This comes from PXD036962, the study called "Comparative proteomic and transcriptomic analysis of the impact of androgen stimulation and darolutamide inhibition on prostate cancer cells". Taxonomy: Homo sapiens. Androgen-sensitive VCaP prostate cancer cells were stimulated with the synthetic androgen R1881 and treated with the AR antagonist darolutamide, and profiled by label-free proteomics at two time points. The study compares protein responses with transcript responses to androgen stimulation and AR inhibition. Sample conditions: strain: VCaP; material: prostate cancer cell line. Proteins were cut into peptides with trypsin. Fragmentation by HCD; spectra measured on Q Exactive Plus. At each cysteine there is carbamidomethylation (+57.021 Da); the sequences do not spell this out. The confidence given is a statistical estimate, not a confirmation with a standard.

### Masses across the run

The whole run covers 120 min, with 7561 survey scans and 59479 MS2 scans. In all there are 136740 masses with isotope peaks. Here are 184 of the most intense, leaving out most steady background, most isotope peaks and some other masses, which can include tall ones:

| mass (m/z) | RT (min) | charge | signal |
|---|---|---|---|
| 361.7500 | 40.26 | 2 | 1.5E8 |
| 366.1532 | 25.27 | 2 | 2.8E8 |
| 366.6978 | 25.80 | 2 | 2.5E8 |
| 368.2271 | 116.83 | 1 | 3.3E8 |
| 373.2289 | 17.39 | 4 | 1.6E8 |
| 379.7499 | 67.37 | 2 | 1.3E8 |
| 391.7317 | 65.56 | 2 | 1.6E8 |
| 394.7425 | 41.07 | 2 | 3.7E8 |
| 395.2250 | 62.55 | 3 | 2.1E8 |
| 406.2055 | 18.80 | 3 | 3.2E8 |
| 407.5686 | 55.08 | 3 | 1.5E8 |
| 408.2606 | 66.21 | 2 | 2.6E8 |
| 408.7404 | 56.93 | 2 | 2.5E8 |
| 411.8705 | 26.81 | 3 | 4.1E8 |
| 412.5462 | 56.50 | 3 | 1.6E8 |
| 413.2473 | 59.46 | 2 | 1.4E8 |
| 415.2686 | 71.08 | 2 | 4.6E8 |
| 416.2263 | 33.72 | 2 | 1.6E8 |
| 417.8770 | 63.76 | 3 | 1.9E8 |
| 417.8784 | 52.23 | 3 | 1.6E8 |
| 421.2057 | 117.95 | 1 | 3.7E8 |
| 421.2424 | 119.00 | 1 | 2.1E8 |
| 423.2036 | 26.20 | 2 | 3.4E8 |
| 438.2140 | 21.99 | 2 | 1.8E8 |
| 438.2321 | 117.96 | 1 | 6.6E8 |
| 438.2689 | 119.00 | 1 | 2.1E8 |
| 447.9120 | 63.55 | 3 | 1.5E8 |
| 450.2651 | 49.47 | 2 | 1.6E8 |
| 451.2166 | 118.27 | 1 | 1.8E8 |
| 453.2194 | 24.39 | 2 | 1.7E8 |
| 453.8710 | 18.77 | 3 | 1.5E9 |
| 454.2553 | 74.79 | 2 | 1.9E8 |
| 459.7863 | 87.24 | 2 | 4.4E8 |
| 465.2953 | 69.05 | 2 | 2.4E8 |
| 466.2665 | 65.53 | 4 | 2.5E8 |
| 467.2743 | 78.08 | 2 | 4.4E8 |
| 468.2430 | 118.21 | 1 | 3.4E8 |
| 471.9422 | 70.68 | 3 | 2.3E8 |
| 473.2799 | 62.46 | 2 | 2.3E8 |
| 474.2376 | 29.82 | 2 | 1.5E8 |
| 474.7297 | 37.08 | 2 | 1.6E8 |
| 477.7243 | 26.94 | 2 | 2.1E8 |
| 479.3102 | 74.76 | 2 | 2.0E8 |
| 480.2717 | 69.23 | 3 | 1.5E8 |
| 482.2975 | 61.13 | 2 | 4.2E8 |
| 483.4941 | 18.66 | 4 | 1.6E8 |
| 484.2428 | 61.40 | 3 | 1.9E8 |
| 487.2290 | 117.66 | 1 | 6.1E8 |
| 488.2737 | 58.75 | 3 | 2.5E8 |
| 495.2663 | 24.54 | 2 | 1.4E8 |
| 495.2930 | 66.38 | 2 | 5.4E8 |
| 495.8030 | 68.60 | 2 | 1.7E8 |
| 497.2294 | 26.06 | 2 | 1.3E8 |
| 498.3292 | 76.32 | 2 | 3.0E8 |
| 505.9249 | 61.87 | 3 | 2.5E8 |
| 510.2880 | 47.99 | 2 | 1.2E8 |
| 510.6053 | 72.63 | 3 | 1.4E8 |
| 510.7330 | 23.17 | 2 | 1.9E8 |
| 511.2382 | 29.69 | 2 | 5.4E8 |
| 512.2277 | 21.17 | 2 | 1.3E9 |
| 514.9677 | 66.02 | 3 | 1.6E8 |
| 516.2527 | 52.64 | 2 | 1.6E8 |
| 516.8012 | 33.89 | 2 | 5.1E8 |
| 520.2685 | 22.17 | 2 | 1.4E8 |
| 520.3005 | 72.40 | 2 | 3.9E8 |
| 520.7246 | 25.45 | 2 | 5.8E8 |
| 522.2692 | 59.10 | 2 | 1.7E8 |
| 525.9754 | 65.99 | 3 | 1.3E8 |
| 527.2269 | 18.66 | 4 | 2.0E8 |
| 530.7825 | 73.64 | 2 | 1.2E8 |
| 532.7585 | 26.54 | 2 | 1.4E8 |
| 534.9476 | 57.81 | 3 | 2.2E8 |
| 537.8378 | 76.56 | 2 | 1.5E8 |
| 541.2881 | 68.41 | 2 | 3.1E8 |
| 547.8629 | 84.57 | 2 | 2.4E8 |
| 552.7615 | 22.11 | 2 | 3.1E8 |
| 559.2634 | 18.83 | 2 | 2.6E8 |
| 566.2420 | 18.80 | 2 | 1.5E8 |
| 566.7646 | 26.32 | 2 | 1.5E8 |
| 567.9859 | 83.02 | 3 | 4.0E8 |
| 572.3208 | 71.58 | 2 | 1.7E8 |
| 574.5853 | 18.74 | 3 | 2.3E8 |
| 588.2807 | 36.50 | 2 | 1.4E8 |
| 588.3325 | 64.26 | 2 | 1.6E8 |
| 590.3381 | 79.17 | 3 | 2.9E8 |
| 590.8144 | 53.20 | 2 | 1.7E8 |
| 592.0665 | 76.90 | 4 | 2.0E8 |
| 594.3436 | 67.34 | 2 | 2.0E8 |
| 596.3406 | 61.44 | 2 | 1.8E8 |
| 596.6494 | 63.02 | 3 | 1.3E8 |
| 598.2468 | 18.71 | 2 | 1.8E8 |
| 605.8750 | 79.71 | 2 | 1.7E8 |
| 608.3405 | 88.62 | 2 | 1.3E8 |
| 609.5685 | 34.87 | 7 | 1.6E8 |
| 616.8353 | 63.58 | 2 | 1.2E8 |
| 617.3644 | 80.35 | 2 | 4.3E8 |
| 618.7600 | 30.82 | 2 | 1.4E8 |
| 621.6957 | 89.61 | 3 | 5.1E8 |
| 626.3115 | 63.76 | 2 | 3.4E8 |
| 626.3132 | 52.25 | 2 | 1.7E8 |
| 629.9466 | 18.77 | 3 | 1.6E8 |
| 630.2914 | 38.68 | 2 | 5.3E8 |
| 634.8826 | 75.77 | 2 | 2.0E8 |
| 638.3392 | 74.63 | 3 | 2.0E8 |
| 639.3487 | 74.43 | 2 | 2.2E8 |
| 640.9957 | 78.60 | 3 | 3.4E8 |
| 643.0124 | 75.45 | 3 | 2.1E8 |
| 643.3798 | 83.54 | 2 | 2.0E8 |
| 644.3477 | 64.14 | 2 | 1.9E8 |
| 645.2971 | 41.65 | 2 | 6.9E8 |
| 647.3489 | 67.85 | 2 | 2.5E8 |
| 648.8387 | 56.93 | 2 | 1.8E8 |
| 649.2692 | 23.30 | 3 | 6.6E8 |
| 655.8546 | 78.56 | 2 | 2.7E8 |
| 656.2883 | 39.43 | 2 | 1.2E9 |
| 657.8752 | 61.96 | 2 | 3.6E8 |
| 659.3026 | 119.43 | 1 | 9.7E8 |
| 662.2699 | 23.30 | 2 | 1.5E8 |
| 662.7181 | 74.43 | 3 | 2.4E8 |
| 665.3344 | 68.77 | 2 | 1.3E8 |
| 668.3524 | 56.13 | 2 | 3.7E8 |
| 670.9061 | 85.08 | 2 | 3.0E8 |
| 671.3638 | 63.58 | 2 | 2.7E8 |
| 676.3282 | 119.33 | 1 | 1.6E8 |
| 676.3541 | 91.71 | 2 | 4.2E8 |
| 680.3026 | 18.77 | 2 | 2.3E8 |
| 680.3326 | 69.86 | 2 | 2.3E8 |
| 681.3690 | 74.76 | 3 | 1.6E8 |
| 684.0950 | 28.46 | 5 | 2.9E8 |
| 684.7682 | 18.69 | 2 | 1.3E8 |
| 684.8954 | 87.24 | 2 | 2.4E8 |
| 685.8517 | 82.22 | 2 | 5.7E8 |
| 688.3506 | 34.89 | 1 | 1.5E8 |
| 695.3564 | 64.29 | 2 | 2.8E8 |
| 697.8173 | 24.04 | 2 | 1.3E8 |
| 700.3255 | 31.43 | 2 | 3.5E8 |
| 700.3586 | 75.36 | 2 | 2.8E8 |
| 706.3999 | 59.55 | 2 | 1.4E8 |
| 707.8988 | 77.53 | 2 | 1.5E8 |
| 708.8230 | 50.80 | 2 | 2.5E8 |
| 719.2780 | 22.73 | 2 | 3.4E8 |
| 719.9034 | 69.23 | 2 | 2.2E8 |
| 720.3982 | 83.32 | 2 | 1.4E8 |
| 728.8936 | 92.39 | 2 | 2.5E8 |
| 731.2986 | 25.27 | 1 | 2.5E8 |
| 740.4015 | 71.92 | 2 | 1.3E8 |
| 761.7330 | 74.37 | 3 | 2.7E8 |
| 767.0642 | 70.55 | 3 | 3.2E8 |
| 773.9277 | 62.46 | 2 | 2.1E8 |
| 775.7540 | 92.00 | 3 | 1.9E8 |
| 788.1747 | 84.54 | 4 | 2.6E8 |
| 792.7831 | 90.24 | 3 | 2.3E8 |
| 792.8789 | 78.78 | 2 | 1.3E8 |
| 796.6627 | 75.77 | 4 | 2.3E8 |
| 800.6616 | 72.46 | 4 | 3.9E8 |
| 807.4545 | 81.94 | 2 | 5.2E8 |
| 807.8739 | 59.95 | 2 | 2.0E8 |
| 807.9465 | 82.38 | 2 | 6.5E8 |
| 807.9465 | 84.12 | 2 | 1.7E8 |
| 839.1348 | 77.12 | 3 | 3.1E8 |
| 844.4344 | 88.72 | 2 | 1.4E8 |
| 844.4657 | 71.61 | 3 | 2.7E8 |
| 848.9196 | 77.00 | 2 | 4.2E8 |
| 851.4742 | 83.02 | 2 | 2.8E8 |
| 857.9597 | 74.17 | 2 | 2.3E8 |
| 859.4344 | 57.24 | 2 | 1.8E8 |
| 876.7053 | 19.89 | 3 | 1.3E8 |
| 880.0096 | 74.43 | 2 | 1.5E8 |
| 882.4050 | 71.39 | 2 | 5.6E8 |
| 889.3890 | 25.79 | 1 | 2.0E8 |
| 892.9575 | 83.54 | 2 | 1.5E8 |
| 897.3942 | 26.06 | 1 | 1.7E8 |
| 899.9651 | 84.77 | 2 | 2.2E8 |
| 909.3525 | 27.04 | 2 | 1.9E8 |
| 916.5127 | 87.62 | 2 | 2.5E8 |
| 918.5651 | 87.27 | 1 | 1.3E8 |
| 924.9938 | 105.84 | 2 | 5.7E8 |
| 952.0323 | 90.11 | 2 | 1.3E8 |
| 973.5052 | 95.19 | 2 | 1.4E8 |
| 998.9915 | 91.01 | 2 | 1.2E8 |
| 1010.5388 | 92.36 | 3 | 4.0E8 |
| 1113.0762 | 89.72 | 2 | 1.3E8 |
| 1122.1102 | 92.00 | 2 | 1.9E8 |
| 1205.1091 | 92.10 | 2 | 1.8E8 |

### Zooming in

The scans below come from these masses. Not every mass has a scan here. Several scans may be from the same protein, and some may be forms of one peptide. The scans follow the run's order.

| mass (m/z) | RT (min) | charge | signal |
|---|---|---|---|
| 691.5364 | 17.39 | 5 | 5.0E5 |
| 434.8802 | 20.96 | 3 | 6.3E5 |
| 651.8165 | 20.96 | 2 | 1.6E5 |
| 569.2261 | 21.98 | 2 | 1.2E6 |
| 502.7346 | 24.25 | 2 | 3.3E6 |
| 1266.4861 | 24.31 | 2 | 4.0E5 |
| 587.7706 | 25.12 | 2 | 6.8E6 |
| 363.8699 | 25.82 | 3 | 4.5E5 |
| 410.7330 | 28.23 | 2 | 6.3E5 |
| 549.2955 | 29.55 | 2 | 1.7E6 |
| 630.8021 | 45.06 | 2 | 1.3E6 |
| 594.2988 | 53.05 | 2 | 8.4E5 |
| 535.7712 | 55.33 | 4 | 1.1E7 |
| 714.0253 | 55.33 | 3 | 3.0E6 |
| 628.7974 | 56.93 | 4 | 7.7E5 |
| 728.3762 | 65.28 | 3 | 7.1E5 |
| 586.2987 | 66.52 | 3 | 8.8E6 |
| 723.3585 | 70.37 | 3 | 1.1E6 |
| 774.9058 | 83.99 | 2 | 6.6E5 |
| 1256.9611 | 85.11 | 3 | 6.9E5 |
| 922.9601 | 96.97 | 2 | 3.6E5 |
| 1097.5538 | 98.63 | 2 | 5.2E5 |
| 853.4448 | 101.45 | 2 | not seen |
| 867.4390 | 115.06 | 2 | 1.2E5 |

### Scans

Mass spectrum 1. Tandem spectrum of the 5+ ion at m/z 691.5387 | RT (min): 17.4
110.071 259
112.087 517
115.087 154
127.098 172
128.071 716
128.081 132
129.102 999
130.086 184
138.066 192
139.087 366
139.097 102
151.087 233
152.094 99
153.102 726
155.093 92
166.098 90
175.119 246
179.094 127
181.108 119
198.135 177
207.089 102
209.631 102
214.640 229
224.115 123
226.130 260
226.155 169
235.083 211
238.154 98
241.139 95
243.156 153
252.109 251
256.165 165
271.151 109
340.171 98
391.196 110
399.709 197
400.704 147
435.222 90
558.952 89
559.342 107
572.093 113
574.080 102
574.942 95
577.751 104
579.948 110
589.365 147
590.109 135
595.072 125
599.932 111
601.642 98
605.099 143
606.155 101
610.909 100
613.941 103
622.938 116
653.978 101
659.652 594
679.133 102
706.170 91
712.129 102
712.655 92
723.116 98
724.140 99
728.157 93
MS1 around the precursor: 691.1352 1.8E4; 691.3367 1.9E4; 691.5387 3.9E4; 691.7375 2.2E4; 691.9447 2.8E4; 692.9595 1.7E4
Fragment assignments: none
Interpretation: none found

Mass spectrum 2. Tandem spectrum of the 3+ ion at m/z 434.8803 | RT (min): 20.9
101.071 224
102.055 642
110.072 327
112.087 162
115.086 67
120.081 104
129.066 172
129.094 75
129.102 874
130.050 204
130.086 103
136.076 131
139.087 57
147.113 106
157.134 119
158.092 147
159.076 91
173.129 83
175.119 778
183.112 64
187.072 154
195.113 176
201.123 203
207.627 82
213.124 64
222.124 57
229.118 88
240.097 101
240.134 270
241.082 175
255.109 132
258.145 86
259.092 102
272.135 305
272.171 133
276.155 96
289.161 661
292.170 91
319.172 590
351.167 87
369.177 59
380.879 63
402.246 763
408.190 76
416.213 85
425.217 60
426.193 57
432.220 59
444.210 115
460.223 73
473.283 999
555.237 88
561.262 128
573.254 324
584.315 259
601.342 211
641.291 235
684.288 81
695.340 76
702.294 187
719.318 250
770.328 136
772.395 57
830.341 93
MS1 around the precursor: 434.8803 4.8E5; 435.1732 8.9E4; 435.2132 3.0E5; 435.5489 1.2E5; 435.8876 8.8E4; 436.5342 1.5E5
Fragment assignments: 175.119: y1; 289.161: y2; 402.246: y3; 473.283: y4; 601.342: y5; 258.145: b2; 444.210: b4; 573.254: b5; 702.294: b6; 158.092: y1-17; 272.135: y2-17; 584.315: y5-17; 240.134: b2-18; 555.237: b5-18; 684.288: b6-18; 416.213: a4; 159.076: int. EG-28; 187.072: int. EG; 241.082: int. EE-18; 259.092: int. EE; 101.071: immonium Q; 102.055: immonium E; 112.087: immonium R-17
Interpretation: KEGEEEQAINR (prob. 0.99)
From: HEAT repeat-containing protein 1 (HEATR1, Q9H583)

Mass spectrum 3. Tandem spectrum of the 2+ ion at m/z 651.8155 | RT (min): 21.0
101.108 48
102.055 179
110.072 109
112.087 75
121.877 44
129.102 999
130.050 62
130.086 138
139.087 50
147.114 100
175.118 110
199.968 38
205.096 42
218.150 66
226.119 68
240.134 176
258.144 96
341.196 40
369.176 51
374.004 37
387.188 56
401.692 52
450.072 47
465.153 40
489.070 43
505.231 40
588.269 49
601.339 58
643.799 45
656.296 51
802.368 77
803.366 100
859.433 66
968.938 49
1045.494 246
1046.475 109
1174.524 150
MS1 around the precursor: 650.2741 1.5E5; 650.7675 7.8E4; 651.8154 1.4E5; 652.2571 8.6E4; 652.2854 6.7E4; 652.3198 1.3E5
The same neutral mass as scan 2, at another charge and at about the same time. Shared peaks include scan 2's b2, y1 and y5.
Fragment assignments: 175.118: y1; 601.339: y5; 859.433: y7; 1045.494: y9; 1174.524: y10; 258.144: b2; 240.134: b2-18; 101.108: a1; 102.055: immonium E; 112.087: immonium R-17
Interpretation: KEGEEEQAINR (prob. 0.99)
From: HEAT repeat-containing protein 1 (HEATR1, Q9H583)

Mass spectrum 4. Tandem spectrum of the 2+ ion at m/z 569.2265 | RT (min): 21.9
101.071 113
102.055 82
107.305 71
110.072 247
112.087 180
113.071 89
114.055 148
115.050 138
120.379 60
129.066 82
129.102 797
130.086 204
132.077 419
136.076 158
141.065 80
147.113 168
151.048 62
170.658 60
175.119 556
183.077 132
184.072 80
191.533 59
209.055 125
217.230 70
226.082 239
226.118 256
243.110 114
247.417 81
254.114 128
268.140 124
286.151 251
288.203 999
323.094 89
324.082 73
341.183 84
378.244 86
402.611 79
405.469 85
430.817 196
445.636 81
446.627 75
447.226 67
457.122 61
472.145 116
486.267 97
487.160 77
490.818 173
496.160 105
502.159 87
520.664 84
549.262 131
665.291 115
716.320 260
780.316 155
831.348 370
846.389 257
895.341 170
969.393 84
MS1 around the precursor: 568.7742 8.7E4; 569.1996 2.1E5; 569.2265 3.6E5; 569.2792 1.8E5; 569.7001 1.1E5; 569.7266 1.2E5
Fragment assignments: 175.119: y1; 288.203: y2; 665.291: y5; 780.316: y6; 895.341: y7; 243.110: b2; 486.267: y4-64; 716.320: y6-64; 831.348: y7-64; 226.082: b2-17; 101.071: immonium Q; 112.087: immonium R-17
Interpretation: NQDDDM(ox)DIR (prob. 0.99)
From: 1-phosphatidylinositol 3-phosphate 5-kinase (PIKFYVE, Q9Y2I7)

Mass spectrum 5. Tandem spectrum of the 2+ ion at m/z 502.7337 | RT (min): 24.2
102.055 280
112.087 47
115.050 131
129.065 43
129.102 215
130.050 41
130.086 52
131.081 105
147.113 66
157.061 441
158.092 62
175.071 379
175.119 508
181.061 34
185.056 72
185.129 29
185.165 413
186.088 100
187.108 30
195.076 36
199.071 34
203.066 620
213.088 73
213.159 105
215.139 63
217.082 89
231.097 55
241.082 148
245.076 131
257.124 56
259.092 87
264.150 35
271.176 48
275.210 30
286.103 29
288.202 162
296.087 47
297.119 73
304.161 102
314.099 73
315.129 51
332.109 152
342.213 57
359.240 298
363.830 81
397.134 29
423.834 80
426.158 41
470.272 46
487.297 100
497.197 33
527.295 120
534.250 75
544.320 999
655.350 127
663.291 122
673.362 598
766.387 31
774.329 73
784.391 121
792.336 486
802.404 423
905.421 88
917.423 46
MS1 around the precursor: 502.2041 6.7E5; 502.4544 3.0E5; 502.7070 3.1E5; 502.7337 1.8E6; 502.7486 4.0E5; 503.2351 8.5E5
Fragment assignments: 175.119: y1; 288.202: y2; 359.240: y3; 487.297: y4; 544.320: y5; 673.362: y6; 802.404: y7; 917.423: y8; 203.066: b2; 332.109: b3; 158.092: y1-17; 271.176: y2-17; 342.213: y3-17; 470.272: y4-17; 527.295: y5-17; 264.150: y5-17^2+; 655.350: y6-18; 784.391: y7-18; 185.056: b2-18; 314.099: b3-18; 175.071: a2; 185.129: int. AL; 186.088: int. GQ; 217.082: int. DE-28; 231.097: int. EE-28; 241.082: int. EE-18; 245.076: int. DE; 257.124: int. GQA; 259.092: int. EE; 297.119: int. EGQ-18; 315.129: int. EGQ; 102.055: immonium E; 112.087: immonium R-17
Interpretation: SDEEGQALR (prob. 0.99)
From: Ras-related protein Rab-17 (RAB17, Q9H0T7)

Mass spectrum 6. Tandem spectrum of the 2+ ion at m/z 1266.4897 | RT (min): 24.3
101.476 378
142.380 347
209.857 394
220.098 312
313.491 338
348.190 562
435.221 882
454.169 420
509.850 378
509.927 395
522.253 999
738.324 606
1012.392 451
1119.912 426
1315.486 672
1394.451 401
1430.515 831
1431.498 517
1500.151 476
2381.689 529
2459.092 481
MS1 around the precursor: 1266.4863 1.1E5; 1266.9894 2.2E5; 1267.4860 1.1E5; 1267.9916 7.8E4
Fragment assignments: 348.190: y4; 435.221: y5; 522.253: y6; 738.324: y8; 1012.392: y10; 1315.486: y13; 1430.515: y14; 454.169: b7-17
Interpretation: GGGAGGNSDSDNLDSTDCNSESSSGGK (prob. 0.90)
From: Ankyrin repeat and KH domain-containing protein 1 (ANKHD1, Q8IWZ3)

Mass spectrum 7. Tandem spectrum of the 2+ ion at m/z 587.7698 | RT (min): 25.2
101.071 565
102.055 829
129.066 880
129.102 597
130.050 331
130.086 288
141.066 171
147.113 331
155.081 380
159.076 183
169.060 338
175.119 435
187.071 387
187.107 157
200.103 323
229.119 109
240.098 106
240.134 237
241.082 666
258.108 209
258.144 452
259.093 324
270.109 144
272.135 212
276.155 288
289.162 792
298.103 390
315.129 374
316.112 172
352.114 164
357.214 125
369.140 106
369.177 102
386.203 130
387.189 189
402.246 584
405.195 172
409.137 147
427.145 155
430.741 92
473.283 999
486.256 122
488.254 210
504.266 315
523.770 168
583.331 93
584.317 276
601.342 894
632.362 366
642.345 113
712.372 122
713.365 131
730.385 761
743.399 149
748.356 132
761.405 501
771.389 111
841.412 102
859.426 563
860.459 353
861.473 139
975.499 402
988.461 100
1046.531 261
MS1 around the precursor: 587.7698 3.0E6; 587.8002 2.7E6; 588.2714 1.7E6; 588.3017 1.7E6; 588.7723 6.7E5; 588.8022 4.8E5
Relative to scan 3, this peptide measures about 128.09 Da lighter. Recurring here: that scan's y1, y5 and y7.
Fragment assignments: 175.119: y1; 289.162: y2; 402.246: y3; 473.283: y4; 601.342: y5; 730.385: y6; 859.426: y7; 988.461: y8; 187.071: b2; 316.112: b3; 272.135: y2-17; 584.317: y5-17; 712.372: y6-18; 841.412: y7-18; 169.060: b2-18; 298.103: b3-18; 427.145: b4-18; 102.055: a1; 159.076: a2; 240.098: int. EQ-18; 241.082: int. EE-18; 258.108: int. EQ; 259.093: int. EE; 101.071: immonium Q
Interpretation: EGEEEQAINR (prob. 0.99)
From: HEAT repeat-containing protein 1 (HEATR1, Q9H583)
Another precursor seems to contribute: GAADVEKVEEK, 2+, precursor 587.80. Ions: 129.066: b2; 147.113: y1; 200.103: b3; 276.155: y2; 315.129: b4; 405.195: y3; 504.266: y4; 632.362: y5; 761.405: y6; 975.499: y8; 1046.531: y9

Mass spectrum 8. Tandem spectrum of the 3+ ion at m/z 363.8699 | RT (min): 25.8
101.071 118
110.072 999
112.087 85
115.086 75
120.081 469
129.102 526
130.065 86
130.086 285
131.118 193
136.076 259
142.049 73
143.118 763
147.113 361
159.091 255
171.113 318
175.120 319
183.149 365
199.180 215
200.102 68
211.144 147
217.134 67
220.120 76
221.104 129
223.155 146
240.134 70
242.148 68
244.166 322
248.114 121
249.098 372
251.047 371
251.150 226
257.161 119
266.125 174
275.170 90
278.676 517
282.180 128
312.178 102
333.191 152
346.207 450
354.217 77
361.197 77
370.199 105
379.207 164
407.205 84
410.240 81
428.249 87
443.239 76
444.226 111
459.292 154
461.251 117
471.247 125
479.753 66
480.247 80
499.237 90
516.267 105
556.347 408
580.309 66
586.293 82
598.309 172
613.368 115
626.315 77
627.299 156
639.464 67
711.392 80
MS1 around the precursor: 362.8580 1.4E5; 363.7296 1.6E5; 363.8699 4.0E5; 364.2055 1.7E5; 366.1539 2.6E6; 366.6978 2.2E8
Fragment assignments: 147.113: y1; 333.191: y2; 461.251: y3; 598.309: y4; 711.392: y5; 242.148: b2; 379.207: b3; 129.102: y1-18; 130.086: y1-17; 443.239: y3-18; 444.226: y3-17; 480.247: y7-17^2+; 361.197: b3-18; 370.199: b6-18^2+; 516.267: int. QHLH; 101.071: immonium Q; 110.072: immonium H; 159.091: immonium W
Interpretation: LQHLHQWK (prob. 0.99)
From: Tryptophan--tRNA ligase, mitochondrial (WARS2, Q9UGM6)

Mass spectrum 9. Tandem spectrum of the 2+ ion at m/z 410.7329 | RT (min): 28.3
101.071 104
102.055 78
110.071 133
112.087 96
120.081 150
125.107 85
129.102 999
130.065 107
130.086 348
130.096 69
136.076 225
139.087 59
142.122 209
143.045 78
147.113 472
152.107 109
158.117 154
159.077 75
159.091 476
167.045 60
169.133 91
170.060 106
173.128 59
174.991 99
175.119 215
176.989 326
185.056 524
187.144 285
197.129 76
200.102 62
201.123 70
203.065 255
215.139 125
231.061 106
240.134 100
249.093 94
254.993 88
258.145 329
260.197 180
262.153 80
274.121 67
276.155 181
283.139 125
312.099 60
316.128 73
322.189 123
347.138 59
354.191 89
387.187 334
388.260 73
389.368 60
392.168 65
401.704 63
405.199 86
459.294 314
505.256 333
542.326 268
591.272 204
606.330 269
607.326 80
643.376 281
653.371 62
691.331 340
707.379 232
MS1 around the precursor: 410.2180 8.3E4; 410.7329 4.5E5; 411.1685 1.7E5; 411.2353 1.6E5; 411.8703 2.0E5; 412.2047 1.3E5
Fragment assignments: 147.113: y1; 260.197: y2; 388.260: y3; 459.294: y4; 606.330: y5; 707.379: y6; 354.191: y6^2+; 215.139: b2; 129.102: y1-18; 130.086: y1-17; 542.326: y5-64; 643.376: y6-64; 197.129: b2-18; 187.144: a2; 347.138: int. M(ox)AQ; 101.071: immonium Q
Interpretation: LTM(ox)AQLK (prob. 0.99)
From: Signal recognition particle subunit SRP72 (SRP72, O76094)

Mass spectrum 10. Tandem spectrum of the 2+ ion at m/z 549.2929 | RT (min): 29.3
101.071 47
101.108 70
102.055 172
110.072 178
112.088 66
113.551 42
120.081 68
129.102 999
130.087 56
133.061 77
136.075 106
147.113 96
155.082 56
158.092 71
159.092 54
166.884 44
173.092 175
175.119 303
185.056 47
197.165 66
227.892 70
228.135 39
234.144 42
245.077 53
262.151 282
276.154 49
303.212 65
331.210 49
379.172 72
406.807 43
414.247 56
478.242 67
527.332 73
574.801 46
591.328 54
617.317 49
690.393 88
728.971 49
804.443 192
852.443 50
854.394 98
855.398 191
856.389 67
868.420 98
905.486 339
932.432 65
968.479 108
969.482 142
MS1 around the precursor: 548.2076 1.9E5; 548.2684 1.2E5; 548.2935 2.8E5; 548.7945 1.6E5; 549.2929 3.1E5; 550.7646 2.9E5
Fragment assignments: 175.119: y1; 379.172: y3; 478.242: y4; 591.328: y5; 868.420: y7; 969.482: y8; 158.092: y1-17; 414.247: y4-64; 527.332: y5-64; 690.393: y6-64; 905.486: y8-64; 101.108: a1; 112.088: immonium R-17; 136.075: immonium Y
Interpretation: KTNYLVM(ox)GR (prob. 0.99)
From: Replication factor C subunit 1 (RFC1, P35251)

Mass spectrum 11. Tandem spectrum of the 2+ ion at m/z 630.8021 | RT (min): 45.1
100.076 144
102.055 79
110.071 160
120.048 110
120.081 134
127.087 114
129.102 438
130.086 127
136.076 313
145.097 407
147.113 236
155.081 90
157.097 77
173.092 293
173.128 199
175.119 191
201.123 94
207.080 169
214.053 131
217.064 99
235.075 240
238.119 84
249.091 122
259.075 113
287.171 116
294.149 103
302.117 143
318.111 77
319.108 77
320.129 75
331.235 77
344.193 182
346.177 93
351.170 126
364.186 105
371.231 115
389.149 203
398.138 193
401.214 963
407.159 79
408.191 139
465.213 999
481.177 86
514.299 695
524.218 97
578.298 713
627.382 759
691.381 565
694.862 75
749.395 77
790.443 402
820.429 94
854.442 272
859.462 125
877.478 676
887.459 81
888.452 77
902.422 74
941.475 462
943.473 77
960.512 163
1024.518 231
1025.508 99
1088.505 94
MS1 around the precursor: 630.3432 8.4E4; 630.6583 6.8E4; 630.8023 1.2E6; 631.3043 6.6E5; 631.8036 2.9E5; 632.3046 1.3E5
Fragment assignments: 147.113: y1; 294.149: y2; 351.170: y3; 408.191: y4; 465.213: y5; 578.298: y6; 691.381: y7; 854.442: y8; 941.475: y9; 1088.505: y10; 173.092: b2; 320.129: b3; 407.159: b4; 129.102: y1-18; 130.086: y1-17; 287.171: y3-64; 344.193: y4-64; 401.214: y5-64; 514.299: y6-64; 627.382: y7-64; 790.443: y8-64; 877.478: y9-64; 1024.518: y10-64; 155.081: b2-18; 302.117: b3-18; 389.149: b4-18; 145.097: a2; 319.108: int. GGGM(ox); 346.177: int. SYL-18; 364.186: int. SYL; 398.138: int. M(ox)SY; 136.076: immonium Y
Interpretation: ATM(ox)SYLLGGGM(ox)K (prob. 0.99)
From: Tetratricopeptide repeat protein 19, mitochondrial (TTC19, Q6DKK2)

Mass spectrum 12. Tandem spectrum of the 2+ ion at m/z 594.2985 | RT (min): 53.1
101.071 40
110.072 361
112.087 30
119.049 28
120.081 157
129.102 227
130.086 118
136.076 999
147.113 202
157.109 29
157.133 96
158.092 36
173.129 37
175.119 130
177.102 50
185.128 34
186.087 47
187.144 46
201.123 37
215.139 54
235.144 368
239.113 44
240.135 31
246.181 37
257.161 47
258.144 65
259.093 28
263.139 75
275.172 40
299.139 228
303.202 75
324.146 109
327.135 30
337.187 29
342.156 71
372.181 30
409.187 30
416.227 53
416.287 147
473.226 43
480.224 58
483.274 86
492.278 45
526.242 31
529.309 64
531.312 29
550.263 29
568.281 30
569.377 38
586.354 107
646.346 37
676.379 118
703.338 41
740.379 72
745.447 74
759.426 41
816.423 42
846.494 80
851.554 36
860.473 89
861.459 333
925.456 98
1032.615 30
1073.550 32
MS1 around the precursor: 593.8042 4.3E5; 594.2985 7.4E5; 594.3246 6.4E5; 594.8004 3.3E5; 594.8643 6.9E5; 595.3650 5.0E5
Fragment assignments: 175.119: y1; 409.187: y3; 480.224: y4; 740.379: y6; 925.456: y8; 263.139: b2; 157.109: y1-18; 158.092: y1-17; 416.227: y4-64; 529.309: y5-64; 676.379: y6-64; 861.459: y8-64; 235.144: a2; 101.071: immonium Q; 112.087: immonium R-17; 120.081: immonium F; 136.076: immonium Y
Interpretation: YVGQFLASM(ox)R (prob. 0.95)
From: Zinc finger ZZ-type and EF-hand domain-containing protein 1 (ZZEF1, O43149)

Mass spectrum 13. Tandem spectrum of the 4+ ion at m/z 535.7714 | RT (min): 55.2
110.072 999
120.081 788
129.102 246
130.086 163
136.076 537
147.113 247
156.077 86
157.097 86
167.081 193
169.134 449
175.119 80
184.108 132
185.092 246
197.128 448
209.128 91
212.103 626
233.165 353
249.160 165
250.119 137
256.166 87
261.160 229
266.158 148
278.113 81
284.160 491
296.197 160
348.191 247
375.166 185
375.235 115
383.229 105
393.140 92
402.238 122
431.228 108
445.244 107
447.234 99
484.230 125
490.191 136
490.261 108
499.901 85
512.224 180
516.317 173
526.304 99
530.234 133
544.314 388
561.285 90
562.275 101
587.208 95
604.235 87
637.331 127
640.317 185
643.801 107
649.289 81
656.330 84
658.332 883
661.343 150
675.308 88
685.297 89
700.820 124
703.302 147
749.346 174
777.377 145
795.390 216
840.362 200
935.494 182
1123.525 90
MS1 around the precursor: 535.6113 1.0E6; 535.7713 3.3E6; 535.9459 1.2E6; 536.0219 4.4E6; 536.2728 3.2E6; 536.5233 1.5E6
Fragment assignments: 147.113: y1; 447.234: y3; 658.332: y5; 795.390: y6; 1123.525: y9; 643.801: y10^2+; 700.820: y11^2+; 749.346: y12^2+; 499.901: y12^3+; 261.160: b2; 348.191: b3; 445.244: b4; 544.314: b5; 129.102: y1-18; 130.086: y1-17; 526.304: b5-18; 233.165: a2; 516.317: a5; 157.097: int. SP-28; 167.081: int. SP-18; 169.134: int. PV-28; 184.108: int. PN-28; 185.092: int. SP; 197.128: int. PV; 212.103: int. PN; 250.119: int. NY-28; 278.113: int. NY; 284.160: int. SPV; 296.197: int. PVV; 375.166: int. PNY; 383.229: int. SPVV; 393.140: int. NYD; 490.191: int. PNYD; 512.224: int. HPNY; 604.235: int. PNYDN; 703.302: int. PNYDNV; 110.072: immonium H; 120.081: immonium F; 136.076: immonium Y
Interpretation: FLSPVVPNYDNVHPNYHK (prob. 0.99)
From: Eukaryotic translation initiation factor 3 subunit L (EIF3L, Q9Y262)

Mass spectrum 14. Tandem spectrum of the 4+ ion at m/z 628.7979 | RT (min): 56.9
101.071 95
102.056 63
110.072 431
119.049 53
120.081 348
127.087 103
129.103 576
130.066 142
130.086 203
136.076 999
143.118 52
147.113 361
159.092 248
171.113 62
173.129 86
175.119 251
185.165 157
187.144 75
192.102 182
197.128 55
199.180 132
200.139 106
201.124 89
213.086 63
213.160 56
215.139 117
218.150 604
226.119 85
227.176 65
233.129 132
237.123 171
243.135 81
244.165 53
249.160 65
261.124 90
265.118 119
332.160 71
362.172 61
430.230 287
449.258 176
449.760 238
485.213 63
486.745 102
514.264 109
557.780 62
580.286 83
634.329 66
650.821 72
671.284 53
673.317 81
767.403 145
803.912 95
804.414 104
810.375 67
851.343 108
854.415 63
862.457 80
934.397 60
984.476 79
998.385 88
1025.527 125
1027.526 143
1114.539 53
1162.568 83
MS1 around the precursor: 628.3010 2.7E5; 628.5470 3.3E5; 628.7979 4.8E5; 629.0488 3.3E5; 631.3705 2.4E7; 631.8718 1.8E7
Fragment assignments: 147.113: y1; 218.150: y2; 430.230: y4; 767.403: y7; 1027.526: y9; 514.264: y9^2+; 557.780: y10^2+; 650.821: y11^2+; 265.118: b2; 851.343: b8; 998.385: b9; 129.103: y1-18; 130.086: y1-17; 200.139: y2-18; 201.124: y2-17; 237.123: a2; 185.165: int. LV-28; 213.086: int. PD; 213.160: int. LV; 261.124: int. M(ox)L; 485.213: int. SPYH; 110.072: immonium H; 136.076: immonium Y; 159.092: immonium W
Interpretation: YTDKDNGGM(ox)LVWSPYHSIPDAK at M+2 (prob. 0.90)
From: REST corepressor 3 (RCOR3, Q9P2K3)

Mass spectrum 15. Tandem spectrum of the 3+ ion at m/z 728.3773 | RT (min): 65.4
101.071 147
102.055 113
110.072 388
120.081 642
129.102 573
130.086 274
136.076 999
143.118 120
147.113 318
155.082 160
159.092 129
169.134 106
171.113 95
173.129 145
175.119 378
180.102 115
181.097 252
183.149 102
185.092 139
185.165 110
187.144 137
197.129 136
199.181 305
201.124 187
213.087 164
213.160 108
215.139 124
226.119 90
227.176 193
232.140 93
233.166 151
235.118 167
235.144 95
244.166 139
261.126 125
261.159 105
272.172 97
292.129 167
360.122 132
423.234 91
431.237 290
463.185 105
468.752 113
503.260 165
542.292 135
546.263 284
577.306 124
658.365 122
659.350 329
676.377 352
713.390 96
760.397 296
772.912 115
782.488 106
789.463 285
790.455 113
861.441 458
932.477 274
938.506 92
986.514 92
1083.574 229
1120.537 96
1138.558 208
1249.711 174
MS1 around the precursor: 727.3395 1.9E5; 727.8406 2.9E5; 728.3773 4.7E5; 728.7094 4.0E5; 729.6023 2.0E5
Fragment assignments: 175.119: y1; 232.140: y2; 431.237: y4; 546.263: y5; 659.350: y6; 760.397: y7; 861.441: y8; 932.477: y9; 235.118: b2; 577.306: b5; 676.377: b6; 789.463: b7; 468.752: b8^2+; 1138.558: b10; 658.365: b6-18; 503.260: b9-18^2+; 1120.537: b10-18; 463.185: int. LM(ox)SD; 101.071: immonium Q; 110.072: immonium H
Interpretation: HPQTIVLM(ox)SDLATTLDAQGR (prob. 0.99)
From: Tetratricopeptide repeat protein 19, mitochondrial (TTC19, Q6DKK2)

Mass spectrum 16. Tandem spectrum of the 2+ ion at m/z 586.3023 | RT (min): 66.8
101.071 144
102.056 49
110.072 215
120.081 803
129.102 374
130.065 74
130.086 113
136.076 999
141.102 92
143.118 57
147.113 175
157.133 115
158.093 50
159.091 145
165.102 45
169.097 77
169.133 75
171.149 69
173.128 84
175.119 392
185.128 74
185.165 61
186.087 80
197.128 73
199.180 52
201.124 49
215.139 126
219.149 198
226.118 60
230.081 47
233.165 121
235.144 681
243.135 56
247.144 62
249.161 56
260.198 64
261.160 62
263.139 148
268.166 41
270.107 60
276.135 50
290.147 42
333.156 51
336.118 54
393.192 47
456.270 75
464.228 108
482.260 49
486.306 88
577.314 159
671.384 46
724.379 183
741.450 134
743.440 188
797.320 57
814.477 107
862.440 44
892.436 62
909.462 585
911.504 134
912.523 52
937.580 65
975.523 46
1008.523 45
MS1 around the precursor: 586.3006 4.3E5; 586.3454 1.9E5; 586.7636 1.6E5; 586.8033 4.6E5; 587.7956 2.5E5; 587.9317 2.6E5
Against scan 12, the neutral mass is about 15.99 Da lighter. Shared peaks include scan 12's b2 and y1. Shifted by that mass: scan 12's y3 to 393.192, y4 to 464.228, y6 to 724.379, y8 to 909.462.
Fragment assignments: 175.119: y1; 393.192: y3; 464.228: y4; 577.314: y5; 724.379: y6; 909.462: y8; 1008.523: y9; 263.139: b2; 158.093: y1-17; 892.436: y8-17; 235.144: a2; 157.133: int. LA-28; 185.128: int. LA; 186.087: int. GQ; 233.165: int. FL-28; 261.160: int. FL; 276.135: int. QF; 333.156: int. GQF; 101.071: immonium Q; 120.081: immonium F; 136.076: immonium Y
Interpretation: YVGQFLASMR (prob. 0.99)
From: Zinc finger ZZ-type and EF-hand domain-containing protein 1 (ZZEF1, O43149)

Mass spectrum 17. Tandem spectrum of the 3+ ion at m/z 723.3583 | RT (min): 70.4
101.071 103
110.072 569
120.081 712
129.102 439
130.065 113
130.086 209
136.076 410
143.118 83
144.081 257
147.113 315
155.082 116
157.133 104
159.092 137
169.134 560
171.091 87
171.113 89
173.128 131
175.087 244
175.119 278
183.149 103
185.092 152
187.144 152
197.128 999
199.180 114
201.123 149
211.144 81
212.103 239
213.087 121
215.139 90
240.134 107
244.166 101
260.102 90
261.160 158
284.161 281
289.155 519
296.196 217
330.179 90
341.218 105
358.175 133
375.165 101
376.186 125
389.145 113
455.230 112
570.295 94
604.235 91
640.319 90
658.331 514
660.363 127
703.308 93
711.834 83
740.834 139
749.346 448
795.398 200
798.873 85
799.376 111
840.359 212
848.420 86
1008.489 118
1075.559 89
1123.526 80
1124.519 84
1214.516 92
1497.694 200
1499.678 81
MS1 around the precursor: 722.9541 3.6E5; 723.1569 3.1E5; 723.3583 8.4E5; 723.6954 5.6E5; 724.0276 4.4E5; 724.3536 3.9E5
Compared with scan 13, this peptide measures about 28.00 Da heavier. Shared peaks include that scan's y1, y5, y6, y9 and y12^2+. Moved by the same mass: scan 13's b2 to 289.155, b3 to 376.186.
Fragment assignments: 147.113: y1; 658.331: y5; 795.398: y6; 1008.489: y8; 1123.526: y9; 1497.694: y12; 749.346: y12^2+; 798.873: y13^2+; 848.420: y14^2+; 289.155: b2; 376.186: b3; 129.102: y1-18; 130.086: y1-17; 740.834: y12-17^2+; 358.175: b3-18; 455.230: b4-18; 261.160: a2; 169.134: int. PV-28; 173.128: int. LS-28; 185.092: int. SP; 197.128: int. PV; 201.123: int. LS; 212.103: int. PN; 284.161: int. SPV; 296.196: int. PVV; 375.165: int. PNY; 604.235: int. PNYDN; 703.308: int. PNYDNV; 110.072: immonium H; 120.081: immonium F; 136.076: immonium Y; 799.376: y13^2+ isotope
Interpretation: (fo)-FLSPVVPNYDNVHPNYHK (prob. 0.80)
From: Eukaryotic translation initiation factor 3 subunit L (EIF3L, Q9Y262), if the peptide is right

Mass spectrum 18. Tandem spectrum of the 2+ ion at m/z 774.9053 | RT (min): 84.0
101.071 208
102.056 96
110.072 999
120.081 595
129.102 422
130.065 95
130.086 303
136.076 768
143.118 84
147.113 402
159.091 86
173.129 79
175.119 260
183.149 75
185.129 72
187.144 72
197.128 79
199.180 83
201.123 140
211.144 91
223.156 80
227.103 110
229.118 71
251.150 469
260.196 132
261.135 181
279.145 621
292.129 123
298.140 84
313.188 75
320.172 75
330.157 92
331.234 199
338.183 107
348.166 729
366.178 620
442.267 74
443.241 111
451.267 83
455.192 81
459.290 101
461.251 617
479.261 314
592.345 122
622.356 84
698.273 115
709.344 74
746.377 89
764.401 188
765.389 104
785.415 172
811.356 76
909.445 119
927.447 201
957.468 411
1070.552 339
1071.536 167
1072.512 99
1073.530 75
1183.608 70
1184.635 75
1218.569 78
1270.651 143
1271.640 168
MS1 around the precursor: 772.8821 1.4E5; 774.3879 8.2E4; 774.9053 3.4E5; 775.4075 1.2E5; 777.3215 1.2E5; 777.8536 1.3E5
Fragment assignments: 147.113: y1; 260.196: y2; 331.234: y3; 459.290: y4; 622.356: y5; 785.415: y6; 957.468: y8; 1070.552: y9; 279.145: b2; 366.178: b3; 479.261: b4; 592.345: b5; 764.401: b7; 1218.569: b10; 129.102: y1-18; 130.086: y1-17; 442.267: y4-17; 261.135: b2-18; 348.166: b3-18; 461.251: b4-18; 746.377: b7-18; 909.445: b8-18; 1072.512: b9-18; 251.150: a2; 338.183: a3; 451.267: a4; 173.129: int. SL-28; 185.129: int. AI; 201.123: int. SL; 292.129: int. YQ; 313.188: int. QAI; 455.192: int. YYQ; 101.071: immonium Q; 110.072: immonium H; 136.076: immonium Y
Interpretation: (fo)-LHSLLGDYYQAIK (prob. 0.90)
From: Eukaryotic translation initiation factor 3 subunit L (EIF3L, Q9Y262)

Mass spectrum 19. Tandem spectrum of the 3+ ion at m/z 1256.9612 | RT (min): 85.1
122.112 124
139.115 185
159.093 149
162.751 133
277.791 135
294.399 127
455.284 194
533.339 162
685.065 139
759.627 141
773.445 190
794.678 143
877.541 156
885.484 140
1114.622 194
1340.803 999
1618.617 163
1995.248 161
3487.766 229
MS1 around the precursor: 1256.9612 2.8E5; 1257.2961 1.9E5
Fragment assignments: none
Interpretation: unknown

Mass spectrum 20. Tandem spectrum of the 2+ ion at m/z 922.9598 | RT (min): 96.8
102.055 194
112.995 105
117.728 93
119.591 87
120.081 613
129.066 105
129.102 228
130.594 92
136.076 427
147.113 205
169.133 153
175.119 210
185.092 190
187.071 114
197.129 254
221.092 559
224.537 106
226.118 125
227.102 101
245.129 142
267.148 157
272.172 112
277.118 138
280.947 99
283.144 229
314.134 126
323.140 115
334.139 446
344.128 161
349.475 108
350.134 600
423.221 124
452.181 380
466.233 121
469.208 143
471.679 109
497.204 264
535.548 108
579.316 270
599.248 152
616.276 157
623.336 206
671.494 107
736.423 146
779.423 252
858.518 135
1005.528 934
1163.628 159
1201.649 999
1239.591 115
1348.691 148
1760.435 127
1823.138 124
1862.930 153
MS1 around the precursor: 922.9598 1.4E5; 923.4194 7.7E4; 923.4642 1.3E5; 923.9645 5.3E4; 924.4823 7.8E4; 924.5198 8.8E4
Fragment assignments: 147.113: y1; 466.233: y4; 579.316: y5; 1005.528: y9; 1201.649: y11; 221.092: b2; 350.134: b3; 497.204: b4; 129.102: y1-18; 469.208: a4; 169.133: int. PV-28; 187.071: int. GE; 197.129: int. PV; 227.102: int. PE; 245.129: int. FP; 277.118: int. EF; 314.134: int. PES; 334.139: int. GEF; 423.221: int. PVPE; 623.336: int. PVPESI; 102.055: immonium E; 120.081: immonium F; 136.076: immonium Y
Interpretation: YGEFFPVPESILTSMK (prob. 0.99)
From: Tryptophan--tRNA ligase, mitochondrial (WARS2, Q9UGM6)

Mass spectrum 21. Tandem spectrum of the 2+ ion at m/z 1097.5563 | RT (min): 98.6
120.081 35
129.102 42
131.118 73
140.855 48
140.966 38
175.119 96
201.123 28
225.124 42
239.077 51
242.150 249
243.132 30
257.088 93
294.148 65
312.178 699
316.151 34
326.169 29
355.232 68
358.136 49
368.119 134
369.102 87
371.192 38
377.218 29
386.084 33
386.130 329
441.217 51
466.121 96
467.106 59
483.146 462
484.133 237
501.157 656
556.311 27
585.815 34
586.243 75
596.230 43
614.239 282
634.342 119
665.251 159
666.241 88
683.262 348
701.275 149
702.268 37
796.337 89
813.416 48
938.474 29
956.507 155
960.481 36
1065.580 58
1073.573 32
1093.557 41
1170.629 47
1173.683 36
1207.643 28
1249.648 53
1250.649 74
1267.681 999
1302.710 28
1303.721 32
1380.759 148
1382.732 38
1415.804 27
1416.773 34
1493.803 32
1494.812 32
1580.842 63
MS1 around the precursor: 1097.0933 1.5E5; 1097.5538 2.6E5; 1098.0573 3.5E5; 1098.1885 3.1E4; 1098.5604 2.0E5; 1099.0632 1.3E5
Fragment assignments: 175.119: y1; 312.178: y2; 813.416: y7; 960.481: y8; 1073.573: y9; 1170.629: y10; 585.815: y10^2+; 1267.681: y11; 634.342: y11^2+; 1380.759: y12; 257.088: b2; 386.130: b3; 501.157: b4; 614.239: b5; 701.275: b6; 1250.649: y11-17; 239.077: b2-18; 368.119: b3-18; 369.102: b3-17; 483.146: b4-18; 484.133: b4-17; 596.230: b5-18; 683.262: b6-18; 796.337: b7-18; 358.136: a3; 586.243: a5; 201.123: int. IS; 316.151: int. DIS; 556.311: int. PPLFT; 120.081: immonium F
Interpretation: (fo)-NNEDISIIPPLFTVSVDHR (prob. 0.85)
From: Translocon-associated protein subunit delta (SSR4, P51571)

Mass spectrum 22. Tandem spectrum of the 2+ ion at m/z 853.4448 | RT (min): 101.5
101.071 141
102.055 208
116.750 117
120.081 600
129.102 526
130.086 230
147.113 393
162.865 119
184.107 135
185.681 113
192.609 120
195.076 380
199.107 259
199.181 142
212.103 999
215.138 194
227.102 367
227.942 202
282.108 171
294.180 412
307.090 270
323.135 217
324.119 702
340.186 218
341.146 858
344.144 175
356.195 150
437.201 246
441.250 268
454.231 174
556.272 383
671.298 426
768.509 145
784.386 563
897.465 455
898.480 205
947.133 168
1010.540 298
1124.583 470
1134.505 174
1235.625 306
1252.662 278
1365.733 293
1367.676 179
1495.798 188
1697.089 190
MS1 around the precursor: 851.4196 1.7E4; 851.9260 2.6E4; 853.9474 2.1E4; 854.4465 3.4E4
Fragment assignments: 147.113: y1; 294.180: y2; 441.250: y3; 556.272: y4; 671.298: y5; 784.386: y6; 897.465: y7; 1010.540: y8; 1124.583: y9; 1252.662: y10; 1365.733: y11; 212.103: b2; 341.146: b3; 454.231: b4; 129.102: y1-18; 130.086: y1-17; 1235.625: y10-17; 195.076: b2-17; 323.135: b3-18; 324.119: b3-17; 437.201: b4-17; 184.107: a2; 199.107: int. PE-28; 227.102: int. PE; 340.186: int. PEL; 344.144: int. LDD; 356.195: int. LQN; 101.071: immonium Q; 102.055: immonium E; 120.081: immonium F
Interpretation: NPELQNLLLDDFFK (prob. 0.99)
From: 6-phosphogluconate dehydrogenase, decarboxylating (PGD, P52209)

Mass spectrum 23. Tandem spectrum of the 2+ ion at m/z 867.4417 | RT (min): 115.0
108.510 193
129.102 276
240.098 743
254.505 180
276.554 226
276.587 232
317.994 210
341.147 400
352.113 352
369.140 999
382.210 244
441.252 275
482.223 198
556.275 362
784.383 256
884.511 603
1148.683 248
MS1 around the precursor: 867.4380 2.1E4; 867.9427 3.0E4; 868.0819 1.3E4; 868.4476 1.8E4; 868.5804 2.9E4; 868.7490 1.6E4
Fragment assignments: 441.252: y3; 556.275: y4; 784.383: y6; 240.098: b2; 369.140: b3; 482.223: b4; 129.102: y1-18; 352.113: b3-17; 341.147: a3
Interpretation: (fo)-NPELQNLLLDDFFK (prob. 0.35)
From: 6-phosphogluconate dehydrogenase, decarboxylating (PGD, P52209), if the peptide is right

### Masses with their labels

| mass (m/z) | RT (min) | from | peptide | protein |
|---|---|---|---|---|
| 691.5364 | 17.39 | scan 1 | unlabelled | - |
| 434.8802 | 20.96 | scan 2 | KEGEEEQAINR | HEATR1 |
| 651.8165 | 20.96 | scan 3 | KEGEEEQAINR | HEATR1 |
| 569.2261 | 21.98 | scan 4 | NQDDDM(ox)DIR | PIKFYVE |
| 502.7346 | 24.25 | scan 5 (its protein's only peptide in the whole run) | SDEEGQALR | RAB17 (rests on one peptide) |
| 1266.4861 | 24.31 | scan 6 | GGGAGGNSDSDNLDSTDCNSESSSGGK | ANKHD1 |
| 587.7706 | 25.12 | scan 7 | EGEEEQAINR | HEATR1 |
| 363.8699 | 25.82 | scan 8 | LQHLHQWK | WARS2 |
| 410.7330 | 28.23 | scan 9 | LTM(ox)AQLK | SRP72 |
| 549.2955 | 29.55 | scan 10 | KTNYLVM(ox)GR | RFC1 |
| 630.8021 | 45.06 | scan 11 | ATM(ox)SYLLGGGM(ox)K | TTC19 |
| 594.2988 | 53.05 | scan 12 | YVGQFLASM(ox)R | ZZEF1 |
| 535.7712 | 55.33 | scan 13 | FLSPVVPNYDNVHPNYHK | EIF3L |
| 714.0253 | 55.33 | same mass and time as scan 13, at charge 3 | FLSPVVPNYDNVHPNYHK | EIF3L |
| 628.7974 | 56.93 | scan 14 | YTDKDNGGM(ox)LVWSPYHSIPDAK at M+2 | RCOR3 |
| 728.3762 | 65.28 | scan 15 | HPQTIVLM(ox)SDLATTLDAQGR | TTC19 |
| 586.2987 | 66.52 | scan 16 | YVGQFLASMR | ZZEF1 |
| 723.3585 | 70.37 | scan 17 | (fo)-FLSPVVPNYDNVHPNYHK (uncertain) | EIF3L, if the peptide is right |
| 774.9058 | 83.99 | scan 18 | (fo)-LHSLLGDYYQAIK | EIF3L |
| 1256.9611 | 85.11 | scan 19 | unlabelled | - |
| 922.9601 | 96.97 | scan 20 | YGEFFPVPESILTSMK | WARS2 |
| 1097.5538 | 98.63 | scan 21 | (fo)-NNEDISIIPPLFTVSVDHR | SSR4 |
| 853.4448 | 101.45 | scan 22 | NPELQNLLLDDFFK | PGD |
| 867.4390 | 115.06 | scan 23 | (fo)-NPELQNLLLDDFFK (only a guess) | PGD, if the peptide is right |

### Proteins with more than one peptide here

- Scans 2, 3 and 7: 2 peptides of HEAT repeat-containing protein 1 (HEATR1, Q9H583). These scans cover residues 1657-1667 of its 2144 residues.
- Scans 8 and 20: 2 peptides of Tryptophan--tRNA ligase, mitochondrial (WARS2, Q9UGM6). These scans cover residues 136-143 and 200-215 of its 360 residues.
- Scans 11 and 15: 2 peptides of Tetratricopeptide repeat protein 19, mitochondrial (TTC19, Q6DKK2). These scans cover residues 161-172 and 275-294 of its 380 residues.
- Scans 13 and 18: 2 peptides of Eukaryotic translation initiation factor 3 subunit L (EIF3L, Q9Y262). These scans cover residues 280-292 and 420-437 of its 564 residues. Scan 17 may belong here too.